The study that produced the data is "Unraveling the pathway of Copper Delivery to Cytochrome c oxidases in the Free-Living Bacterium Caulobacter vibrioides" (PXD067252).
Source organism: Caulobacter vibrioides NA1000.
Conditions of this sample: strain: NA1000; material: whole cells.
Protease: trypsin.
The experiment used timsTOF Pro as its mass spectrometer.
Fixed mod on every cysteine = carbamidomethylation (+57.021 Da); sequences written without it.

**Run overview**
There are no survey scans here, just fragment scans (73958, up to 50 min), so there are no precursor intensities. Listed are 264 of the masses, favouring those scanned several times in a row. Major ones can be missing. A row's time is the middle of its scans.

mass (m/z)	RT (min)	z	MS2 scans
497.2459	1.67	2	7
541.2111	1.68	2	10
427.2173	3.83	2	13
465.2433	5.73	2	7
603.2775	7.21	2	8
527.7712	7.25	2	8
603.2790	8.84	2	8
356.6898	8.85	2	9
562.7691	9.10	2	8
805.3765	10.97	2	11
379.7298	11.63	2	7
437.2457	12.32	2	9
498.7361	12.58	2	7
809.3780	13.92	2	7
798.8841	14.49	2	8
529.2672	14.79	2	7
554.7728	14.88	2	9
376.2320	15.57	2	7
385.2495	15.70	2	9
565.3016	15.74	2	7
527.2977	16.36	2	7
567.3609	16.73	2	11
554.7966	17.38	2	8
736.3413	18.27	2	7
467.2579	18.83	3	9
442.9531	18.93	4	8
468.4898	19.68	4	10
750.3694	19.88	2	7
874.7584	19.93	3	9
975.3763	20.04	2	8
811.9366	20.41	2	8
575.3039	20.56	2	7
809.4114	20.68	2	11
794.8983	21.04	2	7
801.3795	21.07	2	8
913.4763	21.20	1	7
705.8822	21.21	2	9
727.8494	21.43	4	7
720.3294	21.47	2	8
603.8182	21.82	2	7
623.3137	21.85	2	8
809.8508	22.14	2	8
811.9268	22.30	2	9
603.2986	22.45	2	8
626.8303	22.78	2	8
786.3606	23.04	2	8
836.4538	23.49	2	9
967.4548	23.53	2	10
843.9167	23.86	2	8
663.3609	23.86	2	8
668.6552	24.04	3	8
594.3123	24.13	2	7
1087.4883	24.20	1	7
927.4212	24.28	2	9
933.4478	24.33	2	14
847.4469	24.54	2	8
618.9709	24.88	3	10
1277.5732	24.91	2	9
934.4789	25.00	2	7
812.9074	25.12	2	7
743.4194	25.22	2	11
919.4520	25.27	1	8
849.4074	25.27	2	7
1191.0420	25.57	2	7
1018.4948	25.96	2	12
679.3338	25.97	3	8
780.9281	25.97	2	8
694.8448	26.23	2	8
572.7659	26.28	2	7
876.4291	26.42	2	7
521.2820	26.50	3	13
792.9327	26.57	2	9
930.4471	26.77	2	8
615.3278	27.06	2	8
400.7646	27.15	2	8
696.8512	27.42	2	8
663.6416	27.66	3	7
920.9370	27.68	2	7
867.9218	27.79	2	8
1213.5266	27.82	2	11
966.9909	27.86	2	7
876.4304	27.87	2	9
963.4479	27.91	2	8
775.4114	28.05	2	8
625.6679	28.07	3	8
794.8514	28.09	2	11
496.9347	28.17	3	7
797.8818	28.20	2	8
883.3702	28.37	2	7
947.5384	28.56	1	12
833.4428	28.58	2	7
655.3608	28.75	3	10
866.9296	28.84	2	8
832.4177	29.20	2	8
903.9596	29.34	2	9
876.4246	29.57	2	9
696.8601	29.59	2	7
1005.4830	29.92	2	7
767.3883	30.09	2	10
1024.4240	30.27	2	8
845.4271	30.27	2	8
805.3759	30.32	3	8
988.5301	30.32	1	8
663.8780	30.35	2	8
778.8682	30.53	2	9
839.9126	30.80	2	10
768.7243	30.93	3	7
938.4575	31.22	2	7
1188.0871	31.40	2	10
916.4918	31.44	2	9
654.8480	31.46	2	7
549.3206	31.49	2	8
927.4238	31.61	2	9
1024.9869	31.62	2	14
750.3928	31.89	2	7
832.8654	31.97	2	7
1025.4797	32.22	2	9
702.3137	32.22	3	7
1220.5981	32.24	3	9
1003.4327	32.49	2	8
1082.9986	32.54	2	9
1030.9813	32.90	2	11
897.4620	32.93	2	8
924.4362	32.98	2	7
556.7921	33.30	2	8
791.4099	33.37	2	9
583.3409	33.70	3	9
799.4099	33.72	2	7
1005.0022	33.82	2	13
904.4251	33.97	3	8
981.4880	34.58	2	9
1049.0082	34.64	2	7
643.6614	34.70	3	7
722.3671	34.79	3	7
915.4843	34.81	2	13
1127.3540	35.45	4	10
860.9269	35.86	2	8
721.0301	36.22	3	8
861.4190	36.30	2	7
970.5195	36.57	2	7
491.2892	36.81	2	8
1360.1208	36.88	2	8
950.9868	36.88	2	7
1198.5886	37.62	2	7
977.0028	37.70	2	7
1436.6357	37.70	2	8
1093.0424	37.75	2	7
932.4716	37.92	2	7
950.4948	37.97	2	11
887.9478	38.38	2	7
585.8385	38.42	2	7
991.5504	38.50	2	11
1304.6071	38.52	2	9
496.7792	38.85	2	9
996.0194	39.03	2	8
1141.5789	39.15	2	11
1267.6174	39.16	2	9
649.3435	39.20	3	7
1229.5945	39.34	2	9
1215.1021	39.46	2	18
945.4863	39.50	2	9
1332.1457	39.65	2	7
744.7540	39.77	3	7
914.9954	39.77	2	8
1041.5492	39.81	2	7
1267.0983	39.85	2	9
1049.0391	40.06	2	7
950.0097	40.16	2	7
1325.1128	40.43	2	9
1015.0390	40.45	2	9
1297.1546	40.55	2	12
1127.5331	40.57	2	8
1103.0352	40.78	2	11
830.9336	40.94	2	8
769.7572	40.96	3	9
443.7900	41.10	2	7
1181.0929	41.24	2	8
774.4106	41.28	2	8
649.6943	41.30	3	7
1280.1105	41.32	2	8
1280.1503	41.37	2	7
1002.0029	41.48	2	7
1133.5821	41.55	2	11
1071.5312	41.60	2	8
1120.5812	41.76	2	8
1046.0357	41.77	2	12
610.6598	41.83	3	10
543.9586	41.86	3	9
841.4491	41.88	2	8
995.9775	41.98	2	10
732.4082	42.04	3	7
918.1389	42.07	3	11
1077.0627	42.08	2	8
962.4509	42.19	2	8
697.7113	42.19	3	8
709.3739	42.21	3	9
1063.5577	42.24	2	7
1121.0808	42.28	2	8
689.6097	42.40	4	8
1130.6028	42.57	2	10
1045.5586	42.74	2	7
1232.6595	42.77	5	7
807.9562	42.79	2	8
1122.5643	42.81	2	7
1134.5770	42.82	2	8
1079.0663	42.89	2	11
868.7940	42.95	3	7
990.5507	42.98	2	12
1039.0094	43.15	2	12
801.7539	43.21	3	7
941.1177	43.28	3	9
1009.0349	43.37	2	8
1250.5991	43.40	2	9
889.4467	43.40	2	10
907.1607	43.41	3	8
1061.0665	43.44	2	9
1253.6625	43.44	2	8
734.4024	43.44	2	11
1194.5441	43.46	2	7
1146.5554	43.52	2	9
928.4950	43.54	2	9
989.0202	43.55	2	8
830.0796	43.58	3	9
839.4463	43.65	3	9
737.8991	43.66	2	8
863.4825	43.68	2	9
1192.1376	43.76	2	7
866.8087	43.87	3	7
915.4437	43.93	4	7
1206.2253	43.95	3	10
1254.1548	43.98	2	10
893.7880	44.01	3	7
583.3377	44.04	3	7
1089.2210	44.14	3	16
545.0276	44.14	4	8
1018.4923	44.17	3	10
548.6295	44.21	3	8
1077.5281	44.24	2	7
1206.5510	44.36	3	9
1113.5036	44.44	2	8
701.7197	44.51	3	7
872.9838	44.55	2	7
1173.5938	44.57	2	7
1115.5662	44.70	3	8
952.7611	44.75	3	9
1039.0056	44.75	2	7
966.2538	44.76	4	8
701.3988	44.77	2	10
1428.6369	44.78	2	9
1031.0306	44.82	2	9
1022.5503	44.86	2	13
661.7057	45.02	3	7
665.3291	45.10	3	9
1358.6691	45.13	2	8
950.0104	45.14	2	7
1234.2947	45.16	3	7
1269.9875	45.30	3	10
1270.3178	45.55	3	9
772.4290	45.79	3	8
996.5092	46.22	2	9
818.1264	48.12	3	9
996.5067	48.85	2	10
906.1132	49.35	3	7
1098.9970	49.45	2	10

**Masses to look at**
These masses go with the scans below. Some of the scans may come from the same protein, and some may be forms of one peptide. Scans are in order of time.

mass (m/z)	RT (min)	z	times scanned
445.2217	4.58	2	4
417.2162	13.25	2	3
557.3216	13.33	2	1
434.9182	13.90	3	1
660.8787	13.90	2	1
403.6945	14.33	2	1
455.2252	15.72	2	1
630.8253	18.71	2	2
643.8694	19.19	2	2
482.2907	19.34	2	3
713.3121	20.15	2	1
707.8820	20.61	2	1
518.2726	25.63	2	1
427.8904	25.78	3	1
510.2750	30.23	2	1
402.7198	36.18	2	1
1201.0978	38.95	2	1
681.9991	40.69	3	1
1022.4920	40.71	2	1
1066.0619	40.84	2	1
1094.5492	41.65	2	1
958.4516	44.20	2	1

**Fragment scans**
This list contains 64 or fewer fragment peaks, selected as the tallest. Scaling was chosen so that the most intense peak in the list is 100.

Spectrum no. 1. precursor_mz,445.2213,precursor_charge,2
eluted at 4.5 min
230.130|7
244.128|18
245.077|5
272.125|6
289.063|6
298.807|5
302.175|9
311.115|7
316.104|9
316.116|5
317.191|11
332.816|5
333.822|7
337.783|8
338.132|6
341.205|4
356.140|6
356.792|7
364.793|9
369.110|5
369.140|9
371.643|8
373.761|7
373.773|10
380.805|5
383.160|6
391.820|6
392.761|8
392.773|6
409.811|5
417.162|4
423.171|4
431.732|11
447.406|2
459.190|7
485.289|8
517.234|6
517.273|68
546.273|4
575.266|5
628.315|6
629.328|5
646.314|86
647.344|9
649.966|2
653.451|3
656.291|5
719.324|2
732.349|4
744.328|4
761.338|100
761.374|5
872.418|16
Candidates, best first:
1. KDEAEAAR: 95%
Protein: Serine--tRNA ligase (serS, B8GX53)
Marked peaks: 244.128 [b2]; 245.077 [int DE]; 272.125 [int AEA]; 316.116 [int DEA]; 317.191 [y3]; 356.140 [b3-NH3]; 517.273 [y5]; 646.314 [y6]; 761.338 [y7]

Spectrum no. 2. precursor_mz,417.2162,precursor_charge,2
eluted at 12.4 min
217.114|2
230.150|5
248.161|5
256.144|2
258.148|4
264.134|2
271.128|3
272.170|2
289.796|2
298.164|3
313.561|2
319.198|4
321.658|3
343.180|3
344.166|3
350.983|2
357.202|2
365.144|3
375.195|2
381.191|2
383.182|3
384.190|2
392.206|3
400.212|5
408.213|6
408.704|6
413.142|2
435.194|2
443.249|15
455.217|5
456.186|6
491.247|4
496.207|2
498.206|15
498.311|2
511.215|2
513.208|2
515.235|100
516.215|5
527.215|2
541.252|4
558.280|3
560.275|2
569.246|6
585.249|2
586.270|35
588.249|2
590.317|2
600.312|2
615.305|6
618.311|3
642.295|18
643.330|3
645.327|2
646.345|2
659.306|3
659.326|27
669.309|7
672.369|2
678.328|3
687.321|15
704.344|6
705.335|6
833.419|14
Candidates, best first:
1. RWGDATK: 99%
Protein: Serine--tRNA ligase (serS, B8GX53)
Marked peaks: 230.150 [y2-H2O]; 248.161 [y2]; 319.198 [y3]; 344.166 [b6(2+)]; 383.182 [b3-NH3]; 400.212 [b3]; 408.213 [precursor-H2O(2+)]; 408.704 [precursor-NH3(2+)]; 491.247 [y5]; 498.206 [b4-NH3]; 515.235 [b4]; 558.280 [a5]; 569.246 [b5-NH3]; 586.270 [b5]; 659.326 [a6]; 669.309 [b6-H2O]; 687.321 [b6]

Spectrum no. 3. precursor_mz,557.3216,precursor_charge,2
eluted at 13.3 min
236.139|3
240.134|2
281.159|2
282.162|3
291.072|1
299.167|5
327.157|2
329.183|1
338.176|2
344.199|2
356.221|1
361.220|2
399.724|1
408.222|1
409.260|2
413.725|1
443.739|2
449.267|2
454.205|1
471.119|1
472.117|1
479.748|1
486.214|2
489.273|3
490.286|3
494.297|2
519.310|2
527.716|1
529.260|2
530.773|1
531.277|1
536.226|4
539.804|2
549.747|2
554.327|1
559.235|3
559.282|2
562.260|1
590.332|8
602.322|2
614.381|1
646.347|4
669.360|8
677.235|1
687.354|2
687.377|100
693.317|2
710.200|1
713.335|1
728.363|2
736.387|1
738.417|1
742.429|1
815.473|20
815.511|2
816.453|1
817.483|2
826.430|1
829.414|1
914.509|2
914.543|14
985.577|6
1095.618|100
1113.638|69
Candidates, best first:
1. QAVKPTQVSR: 99%
Protein: ABC transporter ATP-binding protein (CCNA_01769, A0A0H3C913)
Marked peaks: 281.159 [b3-H2O]; 299.167 [b3]; 329.183 [int TQV]; 344.199 [y6(2+)]; 361.220 [y3]; 399.724 [y7-NH3(2+)]; 409.260 [b4-H2O]; 449.267 [y8-NH3(2+)]; 489.273 [y4]; 590.332 [y5]; 669.360 [y6-H2O]; 687.377 [y6]; 736.387 [b7-NH3]; 815.473 [y7]; 914.543 [y8]; 985.577 [y9]; 1113.638 [precursor]

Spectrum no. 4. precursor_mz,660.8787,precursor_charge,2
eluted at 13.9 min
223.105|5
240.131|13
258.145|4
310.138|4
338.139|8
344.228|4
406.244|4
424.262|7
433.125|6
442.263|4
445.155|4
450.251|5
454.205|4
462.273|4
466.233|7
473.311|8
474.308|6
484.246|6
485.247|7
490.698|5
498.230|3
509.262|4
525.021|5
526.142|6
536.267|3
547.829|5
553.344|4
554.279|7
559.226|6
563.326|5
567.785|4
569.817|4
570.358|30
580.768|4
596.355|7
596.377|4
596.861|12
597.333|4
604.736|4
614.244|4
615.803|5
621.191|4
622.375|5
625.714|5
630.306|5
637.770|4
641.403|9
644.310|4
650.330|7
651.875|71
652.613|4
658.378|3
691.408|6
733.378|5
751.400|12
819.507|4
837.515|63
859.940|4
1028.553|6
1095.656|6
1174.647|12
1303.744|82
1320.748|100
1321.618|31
Candidates, best first:
1. EPEKPVAPPTKK: 99%
Protein: ABC transporter ATP-binding protein (CCNA_01769, A0A0H3C913)
Marked peaks: 338.139 [b3-H2O]; 462.273 [int PVAPP]; 466.233 [b4-H2O]; 473.311 [y4]; 474.308 [y9-H2O(2+)]; 484.246 [b4]; 547.829 [y10(2+)]; 553.344 [y5-NH3]; 570.358 [y5]; 596.355 [y11(2+)]; 641.403 [y6]; 651.875 [precursor-H2O(2+)]; 733.378 [b7-H2O]; 751.400 [b7]; 819.507 [y8-H2O]; 837.515 [y8]; 1028.553 [b10-H2O]; 1174.647 [b11]; 1320.748 [precursor]

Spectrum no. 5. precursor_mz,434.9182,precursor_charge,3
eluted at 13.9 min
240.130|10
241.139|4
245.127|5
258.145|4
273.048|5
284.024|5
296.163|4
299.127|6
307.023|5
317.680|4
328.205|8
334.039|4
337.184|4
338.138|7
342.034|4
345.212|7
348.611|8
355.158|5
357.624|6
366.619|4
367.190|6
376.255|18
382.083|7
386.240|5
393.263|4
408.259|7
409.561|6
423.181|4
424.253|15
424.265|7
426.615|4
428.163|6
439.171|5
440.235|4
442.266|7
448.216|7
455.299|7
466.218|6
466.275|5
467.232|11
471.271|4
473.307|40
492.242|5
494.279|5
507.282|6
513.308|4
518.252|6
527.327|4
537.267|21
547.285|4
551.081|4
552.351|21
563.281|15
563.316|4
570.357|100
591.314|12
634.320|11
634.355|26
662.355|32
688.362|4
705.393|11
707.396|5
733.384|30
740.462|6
Against scan 4, the neutral mass is about 18.01 Da lighter. The peaks in common include that scan's y4 and y5. Shifted by that mass: scan 4's b7 to 733.384.
Candidates, best first:
1. [Glu->pyro-Glu]-EPEKPVAPPTKK: 70%
2. something unlisted: 30%
Protein: ABC transporter ATP-binding protein (CCNA_01769, A0A0H3C913), if the peptide is right
Marked peaks: 258.145 [int EK]; 338.138 [b3]; 376.255 [y3]; 424.253 [int PPTK]; 448.216 [b4-H2O]; 455.299 [y4-H2O]; 473.307 [y4]; 552.351 [y5-H2O]; 563.281 [b5]; 563.316 [int PVAPPT]; 570.357 [y5]; 634.355 [a6]; 662.355 [b6]; 705.393 [a7]; 733.384 [b7]; 740.462 [y7]

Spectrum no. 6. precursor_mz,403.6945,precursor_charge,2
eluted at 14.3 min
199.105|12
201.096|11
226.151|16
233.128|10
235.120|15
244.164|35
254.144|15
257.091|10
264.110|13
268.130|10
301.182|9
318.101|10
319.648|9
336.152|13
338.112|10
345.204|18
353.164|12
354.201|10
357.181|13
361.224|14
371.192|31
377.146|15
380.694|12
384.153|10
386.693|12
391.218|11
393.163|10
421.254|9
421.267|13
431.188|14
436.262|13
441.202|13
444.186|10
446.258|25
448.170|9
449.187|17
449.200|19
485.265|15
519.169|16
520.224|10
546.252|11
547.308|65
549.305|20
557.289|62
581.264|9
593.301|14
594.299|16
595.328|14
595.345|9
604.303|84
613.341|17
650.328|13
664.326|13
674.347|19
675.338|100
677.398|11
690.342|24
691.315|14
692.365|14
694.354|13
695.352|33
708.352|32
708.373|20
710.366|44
Candidates, best first:
1. MAGADVSR: 90%
Protein: Pentapeptide repeat protein (CCNA_02343, A0A0H3C8U2)
Marked peaks: 361.224 [y3]; 604.303 [y6]; 675.338 [y7]

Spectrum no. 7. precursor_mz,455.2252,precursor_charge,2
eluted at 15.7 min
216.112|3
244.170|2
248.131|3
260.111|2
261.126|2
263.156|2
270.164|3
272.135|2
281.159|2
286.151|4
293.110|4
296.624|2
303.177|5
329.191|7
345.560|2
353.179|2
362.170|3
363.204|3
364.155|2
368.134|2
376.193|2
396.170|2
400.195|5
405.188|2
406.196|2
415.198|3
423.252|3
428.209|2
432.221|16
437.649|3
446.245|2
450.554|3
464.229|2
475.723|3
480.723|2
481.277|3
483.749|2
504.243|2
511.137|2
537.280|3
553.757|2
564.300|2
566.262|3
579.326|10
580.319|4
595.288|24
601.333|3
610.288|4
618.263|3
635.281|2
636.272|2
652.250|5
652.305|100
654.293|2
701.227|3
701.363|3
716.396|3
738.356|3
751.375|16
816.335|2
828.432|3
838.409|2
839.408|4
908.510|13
Candidates, best first:
1. ASVGYEAGR: 99%
Protein: ABC transporter ATP-binding protein (CCNA_01769, A0A0H3C913)
Marked peaks: 286.151 [y3-NH3]; 303.177 [y3]; 376.193 [y7(2+)]; 415.198 [y4-NH3]; 432.221 [y4]; 595.288 [y5]; 635.281 [y6-NH3]; 652.305 [y6]; 751.375 [y7]; 838.409 [y8]

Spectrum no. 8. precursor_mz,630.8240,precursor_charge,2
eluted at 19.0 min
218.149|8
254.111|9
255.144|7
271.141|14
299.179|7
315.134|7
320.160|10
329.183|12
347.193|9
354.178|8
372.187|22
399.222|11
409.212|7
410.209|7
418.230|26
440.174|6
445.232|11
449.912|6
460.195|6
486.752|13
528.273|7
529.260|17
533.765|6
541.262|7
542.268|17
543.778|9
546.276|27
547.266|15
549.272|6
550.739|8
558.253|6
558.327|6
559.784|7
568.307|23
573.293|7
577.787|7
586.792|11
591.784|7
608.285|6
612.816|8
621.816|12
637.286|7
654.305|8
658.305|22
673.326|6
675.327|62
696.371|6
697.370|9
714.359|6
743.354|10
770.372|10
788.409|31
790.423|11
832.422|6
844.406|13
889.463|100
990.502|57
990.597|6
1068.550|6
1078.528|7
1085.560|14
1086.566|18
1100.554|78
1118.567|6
Candidates, best first:
1. AAQTTLQEAQ[Deamidated]AK: 98%
Protein: Serine--tRNA ligase (serS, B8GX53)
Marked peaks: 218.149 [y2]; 254.111 [b3-NH3]; 271.141 [b3]; 329.183 [y3-H2O]; 347.193 [y3]; 354.178 [b4-H2O]; 372.187 [b4]; 418.230 [y4]; 445.232 [y8(2+)]; 486.752 [y9-H2O(2+)]; 529.260 [y5-H2O]; 547.266 [y5]; 559.784 [y10(2+)]; 568.307 [b6-H2O]; 586.792 [y11-NH3(2+)]; 621.816 [precursor-H2O(2+)]; 658.305 [y6-NH3]; 675.327 [y6]; 696.371 [b7-H2O]; 788.409 [y7]; 889.463 [y8]; 990.502 [y9]; 1100.554 [y10-H2O]; 1118.567 [y10]

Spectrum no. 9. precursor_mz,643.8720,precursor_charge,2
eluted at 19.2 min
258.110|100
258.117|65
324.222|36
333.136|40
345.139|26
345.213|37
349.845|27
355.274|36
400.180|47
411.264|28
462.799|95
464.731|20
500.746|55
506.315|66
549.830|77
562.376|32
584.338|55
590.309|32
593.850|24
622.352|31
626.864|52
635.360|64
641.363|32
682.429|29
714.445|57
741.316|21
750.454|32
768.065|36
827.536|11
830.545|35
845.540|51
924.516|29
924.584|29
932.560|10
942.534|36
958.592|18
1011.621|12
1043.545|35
Candidates, best first:
1. TSSSPILKQTPK: 98%
Protein: Uroporphyrinogen decarboxylase (hemE, B8GW41)
Marked peaks: 258.110 [b3-H2O]; 345.139 [b4-H2O]; 345.213 [y3]; 462.799 [y8(2+)]; 506.315 [y9(2+)]; 549.830 [y10(2+)]; 584.338 [y5-NH3]; 635.360 [precursor-NH3(2+)]; 714.445 [y6]; 827.536 [y7]; 924.516 [b9-H2O]; 924.584 [y8]; 942.534 [b9]; 1011.621 [y9]

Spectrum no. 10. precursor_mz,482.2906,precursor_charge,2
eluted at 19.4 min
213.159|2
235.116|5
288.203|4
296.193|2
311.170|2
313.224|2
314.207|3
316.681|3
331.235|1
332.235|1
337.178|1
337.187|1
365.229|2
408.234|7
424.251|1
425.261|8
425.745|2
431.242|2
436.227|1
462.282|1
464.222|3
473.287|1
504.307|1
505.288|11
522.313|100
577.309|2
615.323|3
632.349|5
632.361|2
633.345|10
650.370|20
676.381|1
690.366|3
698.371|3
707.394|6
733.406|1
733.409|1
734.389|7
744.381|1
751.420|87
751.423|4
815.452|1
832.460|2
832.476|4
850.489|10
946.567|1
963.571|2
Candidates, best first:
1. LVTQPHIR: 99%
Protein: Uroporphyrinogen decarboxylase (hemE, B8GW41)
Marked peaks: 213.159 [b2]; 288.203 [y2]; 296.193 [b3-H2O]; 314.207 [b3]; 408.234 [y3-NH3]; 424.251 [b4-H2O]; 425.261 [y3]; 425.745 [y7(2+)]; 464.222 [int TQPH]; 473.287 [precursor-H2O(2+)]; 504.307 [y4-H2O]; 505.288 [y4-NH3]; 522.313 [y4]; 633.345 [y5-NH3]; 650.370 [y5]; 676.381 [b6]; 733.409 [y6-H2O]; 734.389 [y6-NH3]; 751.420 [y6]; 832.476 [y7-H2O]; 850.489 [y7]; 963.571 [precursor]

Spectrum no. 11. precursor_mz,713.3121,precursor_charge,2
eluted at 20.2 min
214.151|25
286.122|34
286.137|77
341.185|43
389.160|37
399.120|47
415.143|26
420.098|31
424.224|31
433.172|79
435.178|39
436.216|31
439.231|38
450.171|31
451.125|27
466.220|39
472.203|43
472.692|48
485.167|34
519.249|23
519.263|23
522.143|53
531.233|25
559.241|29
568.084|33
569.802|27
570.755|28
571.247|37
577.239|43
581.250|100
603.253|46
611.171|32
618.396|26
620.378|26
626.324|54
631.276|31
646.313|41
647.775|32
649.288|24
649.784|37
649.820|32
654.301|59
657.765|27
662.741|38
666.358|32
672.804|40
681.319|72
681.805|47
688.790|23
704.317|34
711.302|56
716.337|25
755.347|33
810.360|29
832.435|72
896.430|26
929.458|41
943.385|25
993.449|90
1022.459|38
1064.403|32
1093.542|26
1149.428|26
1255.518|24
Candidates, best first:
1. LGDM[Oxidation]PSVESM[Oxidation]AEK: 90%
Protein: Uroporphyrinogen decarboxylase (hemE, B8GW41)
Marked peaks: 286.137 [b3]; 433.172 [b4]; 570.755 [y10(2+)]; 581.250 [y5]; 647.775 [y12-H2O(2+)]; 704.317 [precursor-H2O(2+)]; 716.337 [b7]; 993.449 [y9]; 1255.518 [y11]

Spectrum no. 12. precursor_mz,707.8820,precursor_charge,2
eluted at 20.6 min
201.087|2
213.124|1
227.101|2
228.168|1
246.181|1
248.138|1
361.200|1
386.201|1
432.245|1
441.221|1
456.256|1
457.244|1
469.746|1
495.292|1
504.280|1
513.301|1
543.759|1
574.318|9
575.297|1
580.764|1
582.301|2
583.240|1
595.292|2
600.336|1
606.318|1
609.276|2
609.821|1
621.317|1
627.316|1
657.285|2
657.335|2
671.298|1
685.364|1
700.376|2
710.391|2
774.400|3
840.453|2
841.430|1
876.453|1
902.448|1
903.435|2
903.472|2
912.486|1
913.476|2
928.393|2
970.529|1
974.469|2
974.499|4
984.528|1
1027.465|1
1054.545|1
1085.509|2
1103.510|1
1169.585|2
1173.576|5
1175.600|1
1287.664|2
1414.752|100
Candidates, best first: not identified

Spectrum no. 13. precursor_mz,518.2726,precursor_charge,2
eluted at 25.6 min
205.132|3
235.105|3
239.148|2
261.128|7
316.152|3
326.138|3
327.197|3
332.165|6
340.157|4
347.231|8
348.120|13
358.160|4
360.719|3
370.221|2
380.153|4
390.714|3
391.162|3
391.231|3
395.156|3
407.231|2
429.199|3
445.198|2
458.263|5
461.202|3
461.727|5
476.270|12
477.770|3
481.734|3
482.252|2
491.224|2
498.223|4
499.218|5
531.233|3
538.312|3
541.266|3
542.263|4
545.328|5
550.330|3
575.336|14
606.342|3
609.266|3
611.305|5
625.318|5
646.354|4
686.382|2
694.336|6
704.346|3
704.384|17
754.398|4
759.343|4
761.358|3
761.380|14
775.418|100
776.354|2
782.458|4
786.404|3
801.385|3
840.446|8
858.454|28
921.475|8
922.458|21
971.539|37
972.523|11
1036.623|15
Candidates, best first:
1. LM[Oxidation]AEVESLK: 99%
Protein: Serine--tRNA ligase (serS, B8GX53)
Marked peaks: 261.128 [b2]; 316.152 [int VES]; 332.165 [b3]; 347.231 [y3]; 358.160 [int EVE]; 429.199 [int AEVE]; 458.263 [y4-H2O]; 461.202 [b4]; 461.727 [y8(2+)]; 476.270 [y4]; 542.263 [b5-H2O]; 575.336 [y5]; 625.318 [b6-CH4SO]; 686.382 [y6-H2O]; 704.384 [y6]; 775.418 [y7]; 776.354 [b7]; 858.454 [y8-CH4SO]; 922.458 [y8]

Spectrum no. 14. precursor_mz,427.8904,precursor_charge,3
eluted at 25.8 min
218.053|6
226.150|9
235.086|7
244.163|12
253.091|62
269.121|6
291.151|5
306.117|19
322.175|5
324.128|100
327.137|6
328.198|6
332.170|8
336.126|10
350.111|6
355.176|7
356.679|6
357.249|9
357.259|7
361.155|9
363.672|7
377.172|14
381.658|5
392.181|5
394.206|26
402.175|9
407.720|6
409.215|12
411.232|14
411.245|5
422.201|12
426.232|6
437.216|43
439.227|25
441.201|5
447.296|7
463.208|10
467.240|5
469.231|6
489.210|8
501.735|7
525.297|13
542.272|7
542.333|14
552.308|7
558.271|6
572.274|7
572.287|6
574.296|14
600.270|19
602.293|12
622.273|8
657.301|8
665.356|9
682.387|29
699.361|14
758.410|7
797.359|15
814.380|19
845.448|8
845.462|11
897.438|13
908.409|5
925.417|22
Candidates, best first:
1. DHALYGT[Dehydrated]GQLPK: 90%
Protein: Serine--tRNA ligase (serS, B8GX53)
Marked peaks: 235.086 [b2-H2O]; 244.163 [y2]; 253.091 [b2]; 269.121 [int T[Dehydrated]GQ]; 306.117 [b3-H2O]; 324.128 [b3]; 357.249 [y3]; 409.215 [a4]; 437.216 [b4]; 463.208 [b9(2+)]; 525.297 [y5-NH3]; 542.333 [y5]; 600.270 [b5]; 657.301 [b6]; 665.356 [y7-NH3]; 682.387 [y7]; 797.359 [b8]; 845.448 [y8]; 925.417 [b9]

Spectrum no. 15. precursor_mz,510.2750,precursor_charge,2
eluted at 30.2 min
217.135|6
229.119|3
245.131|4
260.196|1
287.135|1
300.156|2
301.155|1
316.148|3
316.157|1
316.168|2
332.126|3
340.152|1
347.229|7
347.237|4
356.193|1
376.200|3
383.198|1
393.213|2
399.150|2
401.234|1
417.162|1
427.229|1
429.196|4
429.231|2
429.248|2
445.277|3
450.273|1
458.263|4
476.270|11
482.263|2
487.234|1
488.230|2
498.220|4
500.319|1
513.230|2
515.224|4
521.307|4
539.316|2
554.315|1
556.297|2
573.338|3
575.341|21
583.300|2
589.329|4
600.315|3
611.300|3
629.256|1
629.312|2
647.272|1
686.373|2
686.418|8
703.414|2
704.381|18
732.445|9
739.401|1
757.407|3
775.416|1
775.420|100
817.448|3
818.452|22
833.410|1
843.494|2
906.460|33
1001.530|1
Compared with scan 13, this peptide measures about 16.00 Da lighter. Shared peaks include scan 13's y3, y4, y5, y6 and y7. Moved by the same mass: scan 13's b2 to 245.131, b3 to 316.168, y8 to 906.460.
Candidates, best first:
1. LMAEVESLK: 99%
Protein: Serine--tRNA ligase (serS, B8GX53)
Marked peaks: 217.135 [a2]; 229.119 [int EV]; 245.131 [b2]; 260.196 [y2]; 300.156 [int AEV]; 316.148 [int VES]; 316.168 [b3]; 332.126 [int MAE]; 347.229 [y3]; 429.196 [int AEVE]; 429.231 [int VESL]; 458.263 [y4-H2O]; 476.270 [y4]; 575.341 [y5]; 686.373 [y6-H2O]; 704.381 [y6]; 757.407 [y7-H2O]; 775.420 [y7]; 906.460 [y8]

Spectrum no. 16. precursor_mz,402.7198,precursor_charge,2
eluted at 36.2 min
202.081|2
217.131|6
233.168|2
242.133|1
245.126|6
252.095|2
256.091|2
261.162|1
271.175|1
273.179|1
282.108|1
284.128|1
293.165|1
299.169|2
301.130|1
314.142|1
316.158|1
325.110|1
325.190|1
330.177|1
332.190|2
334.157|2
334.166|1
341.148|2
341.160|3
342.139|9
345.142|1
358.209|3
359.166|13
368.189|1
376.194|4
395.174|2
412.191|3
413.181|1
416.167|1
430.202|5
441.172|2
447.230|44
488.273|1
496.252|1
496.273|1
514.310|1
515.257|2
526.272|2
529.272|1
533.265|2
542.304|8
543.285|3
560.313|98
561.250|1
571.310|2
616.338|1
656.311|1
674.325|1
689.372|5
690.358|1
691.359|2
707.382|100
Candidates, best first: unassigned

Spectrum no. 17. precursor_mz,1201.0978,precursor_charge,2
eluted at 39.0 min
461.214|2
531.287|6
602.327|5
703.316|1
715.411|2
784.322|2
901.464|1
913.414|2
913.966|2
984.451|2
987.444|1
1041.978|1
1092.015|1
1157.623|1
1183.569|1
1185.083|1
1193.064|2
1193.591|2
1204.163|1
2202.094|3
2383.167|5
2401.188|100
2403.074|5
Candidates, best first:
1. QANFNGANLAGADLSGANLAGADLR: 90%
Protein: Pentapeptide repeat protein (CCNA_02343, A0A0H3C8U2)
Marked peaks: 461.214 [b4]; 531.287 [y5]; 602.327 [y6]; 703.316 [b7]; 715.411 [y7]; 913.414 [b9-NH3]; 913.966 [y20(2+)]; 984.451 [b10-NH3]; 1157.623 [y12]; 2202.094 [y23]; 2401.188 [precursor]

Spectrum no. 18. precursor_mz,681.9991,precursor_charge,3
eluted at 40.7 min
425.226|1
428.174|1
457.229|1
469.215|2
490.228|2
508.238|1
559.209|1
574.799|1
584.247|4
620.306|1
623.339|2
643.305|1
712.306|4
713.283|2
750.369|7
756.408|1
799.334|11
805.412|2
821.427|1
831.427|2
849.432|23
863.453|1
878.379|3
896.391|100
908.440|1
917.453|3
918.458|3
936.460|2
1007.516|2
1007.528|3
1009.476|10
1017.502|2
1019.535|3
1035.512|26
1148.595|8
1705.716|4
Candidates, best first:
1. KTYDLEVWLPSQDMYR: 99%
Protein: Serine--tRNA ligase (serS, B8GX53)
Marked peaks: 425.226 [b7(2+)]; 428.174 [int PSQD]; 457.229 [int DLEV]; 469.215 [y3]; 490.228 [b4-H2O]; 508.238 [b4]; 574.799 [b9(2+)]; 584.247 [y4]; 712.306 [y5]; 750.369 [b6]; 799.334 [y6]; 831.427 [b7-H2O]; 849.432 [b7]; 878.379 [y7-H2O]; 896.391 [y7]; 1007.516 [a8]; 1009.476 [y8]; 1017.502 [b8-H2O]; 1035.512 [b8]; 1148.595 [b9]

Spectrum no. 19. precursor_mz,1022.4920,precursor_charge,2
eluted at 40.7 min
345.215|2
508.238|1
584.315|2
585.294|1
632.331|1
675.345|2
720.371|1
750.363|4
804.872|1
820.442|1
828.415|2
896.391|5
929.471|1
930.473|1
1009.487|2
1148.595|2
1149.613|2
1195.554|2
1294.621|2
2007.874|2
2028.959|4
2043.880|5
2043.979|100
The same neutral mass as scan 18, at another charge and at about the same time. The peaks in common include scan 18's b4, b6, b9 and y7.
Candidates, best first:
1. KTYDLEVWLPSQDMYR: 90%
Protein: Serine--tRNA ligase (serS, B8GX53)
Marked peaks: 508.238 [b4]; 750.363 [b6]; 896.391 [y7]; 1148.595 [b9]; 1195.554 [y9]; 1294.621 [y10]; 2043.979 [precursor]

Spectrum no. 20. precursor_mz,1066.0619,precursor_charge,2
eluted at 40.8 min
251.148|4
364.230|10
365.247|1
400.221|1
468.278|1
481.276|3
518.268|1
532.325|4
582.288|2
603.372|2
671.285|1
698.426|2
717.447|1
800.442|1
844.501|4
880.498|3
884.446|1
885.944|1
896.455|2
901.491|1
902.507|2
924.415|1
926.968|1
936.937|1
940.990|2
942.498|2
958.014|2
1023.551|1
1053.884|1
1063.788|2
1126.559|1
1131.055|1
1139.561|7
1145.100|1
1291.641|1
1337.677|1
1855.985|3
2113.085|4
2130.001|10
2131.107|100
Candidates, best first:
1. IHIPAALQPYMGGVTHIGGQA: 90%
Protein: Serine--tRNA ligase (serS, B8GX53)
Marked peaks: 251.148 [b2]; 364.230 [b3]; 532.325 [b5]; 582.288 [y6]; 603.372 [b6]; 698.426 [b7-H2O]; 844.501 [b8]; 884.446 [y18(2+)]; 896.455 [y10]; 940.990 [y19(2+)]; 2131.107 [precursor]

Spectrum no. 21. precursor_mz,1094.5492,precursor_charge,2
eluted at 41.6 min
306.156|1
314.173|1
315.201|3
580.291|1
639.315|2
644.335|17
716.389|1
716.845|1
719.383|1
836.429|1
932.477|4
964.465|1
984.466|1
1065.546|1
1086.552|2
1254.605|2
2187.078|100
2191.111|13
Candidates, best first:
1. FLSALEGQSHANPPVWFMR selected as M+1: 55%
2. something unlisted: 45%
Protein: Uroporphyrinogen decarboxylase (hemE, B8GW41), if the peptide is right
Marked peaks: 306.156 [y2]; 639.315 [y4]; 716.845 [b14-NH3(2+)]; 932.477 [y7]; 1254.605 [y10]; 2187.078 [precursor]

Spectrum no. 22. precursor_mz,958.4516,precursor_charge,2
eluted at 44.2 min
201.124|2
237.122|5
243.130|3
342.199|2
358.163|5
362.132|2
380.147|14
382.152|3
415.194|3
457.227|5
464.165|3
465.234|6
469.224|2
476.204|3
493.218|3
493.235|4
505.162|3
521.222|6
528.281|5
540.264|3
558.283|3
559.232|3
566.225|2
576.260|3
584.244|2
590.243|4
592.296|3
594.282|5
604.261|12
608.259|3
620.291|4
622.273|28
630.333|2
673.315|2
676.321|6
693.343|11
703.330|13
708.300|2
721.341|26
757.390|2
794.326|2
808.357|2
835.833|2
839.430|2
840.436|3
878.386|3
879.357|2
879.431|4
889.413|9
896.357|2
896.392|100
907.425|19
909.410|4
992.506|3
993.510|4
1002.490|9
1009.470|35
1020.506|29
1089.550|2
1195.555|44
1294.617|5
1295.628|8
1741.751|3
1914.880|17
Compared with scan 19, the neutral mass is about 128.08 Da lighter. Shared peaks include that scan's y7, y9 and y10. Moved by the same mass: that scan's b4 to 380.147 (b3 here), b6 to 622.273 (b5 here), b9 to 1020.506 (b8 here).
Candidates, best first:
1. TYDLEVWLPSQDMYR: 99%
Protein: Serine--tRNA ligase (serS, B8GX53)
Marked peaks: 237.122 [a2]; 358.163 [int DLE]; 362.132 [b3-H2O]; 380.147 [b3]; 457.227 [int DLEV]; 465.234 [a4]; 469.224 [y3]; 493.235 [b4]; 521.222 [int YDLE]; 528.281 [int LEVW]; 584.244 [y4]; 594.282 [a5]; 604.261 [b5-H2O]; 622.273 [b5]; 693.343 [a6]; 703.330 [b6-H2O]; 721.341 [b6]; 878.386 [y7-H2O]; 879.357 [y7-NH3]; 879.431 [a7]; 889.413 [b7-H2O]; 896.392 [y7]; 907.425 [b7]; 992.506 [a8]; 1002.490 [b8-H2O]; 1009.470 [y8]; 1020.506 [b8]; 1195.555 [y9]; 1294.617 [y10]; 1741.751 [b14]

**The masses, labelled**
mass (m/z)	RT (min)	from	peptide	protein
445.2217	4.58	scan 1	KDEAEAAR	serS
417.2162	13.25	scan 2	RWGDATK	serS
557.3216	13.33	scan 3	QAVKPTQVSR	ABC transporter ATP-binding protein (A0A0H3C913)
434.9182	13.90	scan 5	[Glu->pyro-Glu]-EPEKPVAPPTKK (uncertain)	ABC transporter ATP-binding protein (A0A0H3C913), if the peptide is right
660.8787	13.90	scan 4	EPEKPVAPPTKK	ABC transporter ATP-binding protein (A0A0H3C913)
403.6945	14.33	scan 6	MAGADVSR	Pentapeptide repeat protein (A0A0H3C8U2)
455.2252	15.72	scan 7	ASVGYEAGR	ABC transporter ATP-binding protein (A0A0H3C913)
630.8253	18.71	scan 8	AAQTTLQEAQ[Deamidated]AK	serS
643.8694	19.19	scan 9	TSSSPILKQTPK	hemE
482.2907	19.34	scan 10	LVTQPHIR	hemE
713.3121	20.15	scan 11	LGDM[Oxidation]PSVESM[Oxidation]AEK	hemE
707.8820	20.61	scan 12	unlabelled	-
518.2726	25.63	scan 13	LM[Oxidation]AEVESLK	serS
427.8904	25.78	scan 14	DHALYGT[Dehydrated]GQLPK	serS
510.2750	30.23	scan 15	LMAEVESLK	serS
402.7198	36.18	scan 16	unlabelled	-
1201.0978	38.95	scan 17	QANFNGANLAGADLSGANLAGADLR	Pentapeptide repeat protein (A0A0H3C8U2)
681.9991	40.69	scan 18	KTYDLEVWLPSQDMYR	serS
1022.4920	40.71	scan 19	KTYDLEVWLPSQDMYR	serS
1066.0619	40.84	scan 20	IHIPAALQPYMGGVTHIGGQA	serS
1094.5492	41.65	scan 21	FLSALEGQSHANPPVWFMR selected as M+1 (uncertain)	hemE, if the peptide is right
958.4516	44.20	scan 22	TYDLEVWLPSQDMYR	serS

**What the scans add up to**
- Scans 1, 2, 8, 13, 14, 15, 18, 19, 20 and 22: 8 peptides of Serine--tRNA ligase (serS, B8GX53). These scans cover residues 39-50, 65-81, 127-133, 207-218, 388-403 and 462-482 of its 482 residues.
- Scans 3, 4 and 7: 3 peptides of ABC transporter ATP-binding protein (CCNA_01769, A0A0H3C913). These scans cover residues 315-323 and 523-544 of its 621 residues. Scan 5 may belong here too.
- Scans 6 and 17: 2 peptides of Pentapeptide repeat protein (CCNA_02343, A0A0H3C8U2). These scans cover residues 189-213 and 384-391 of its 419 residues.
- Scans 9, 10 and 11: 3 peptides of Uroporphyrinogen decarboxylase (hemE, B8GW41). These scans cover residues 2-13, 104-116 and 224-231 of its 351 residues. Scan 21 may belong here too.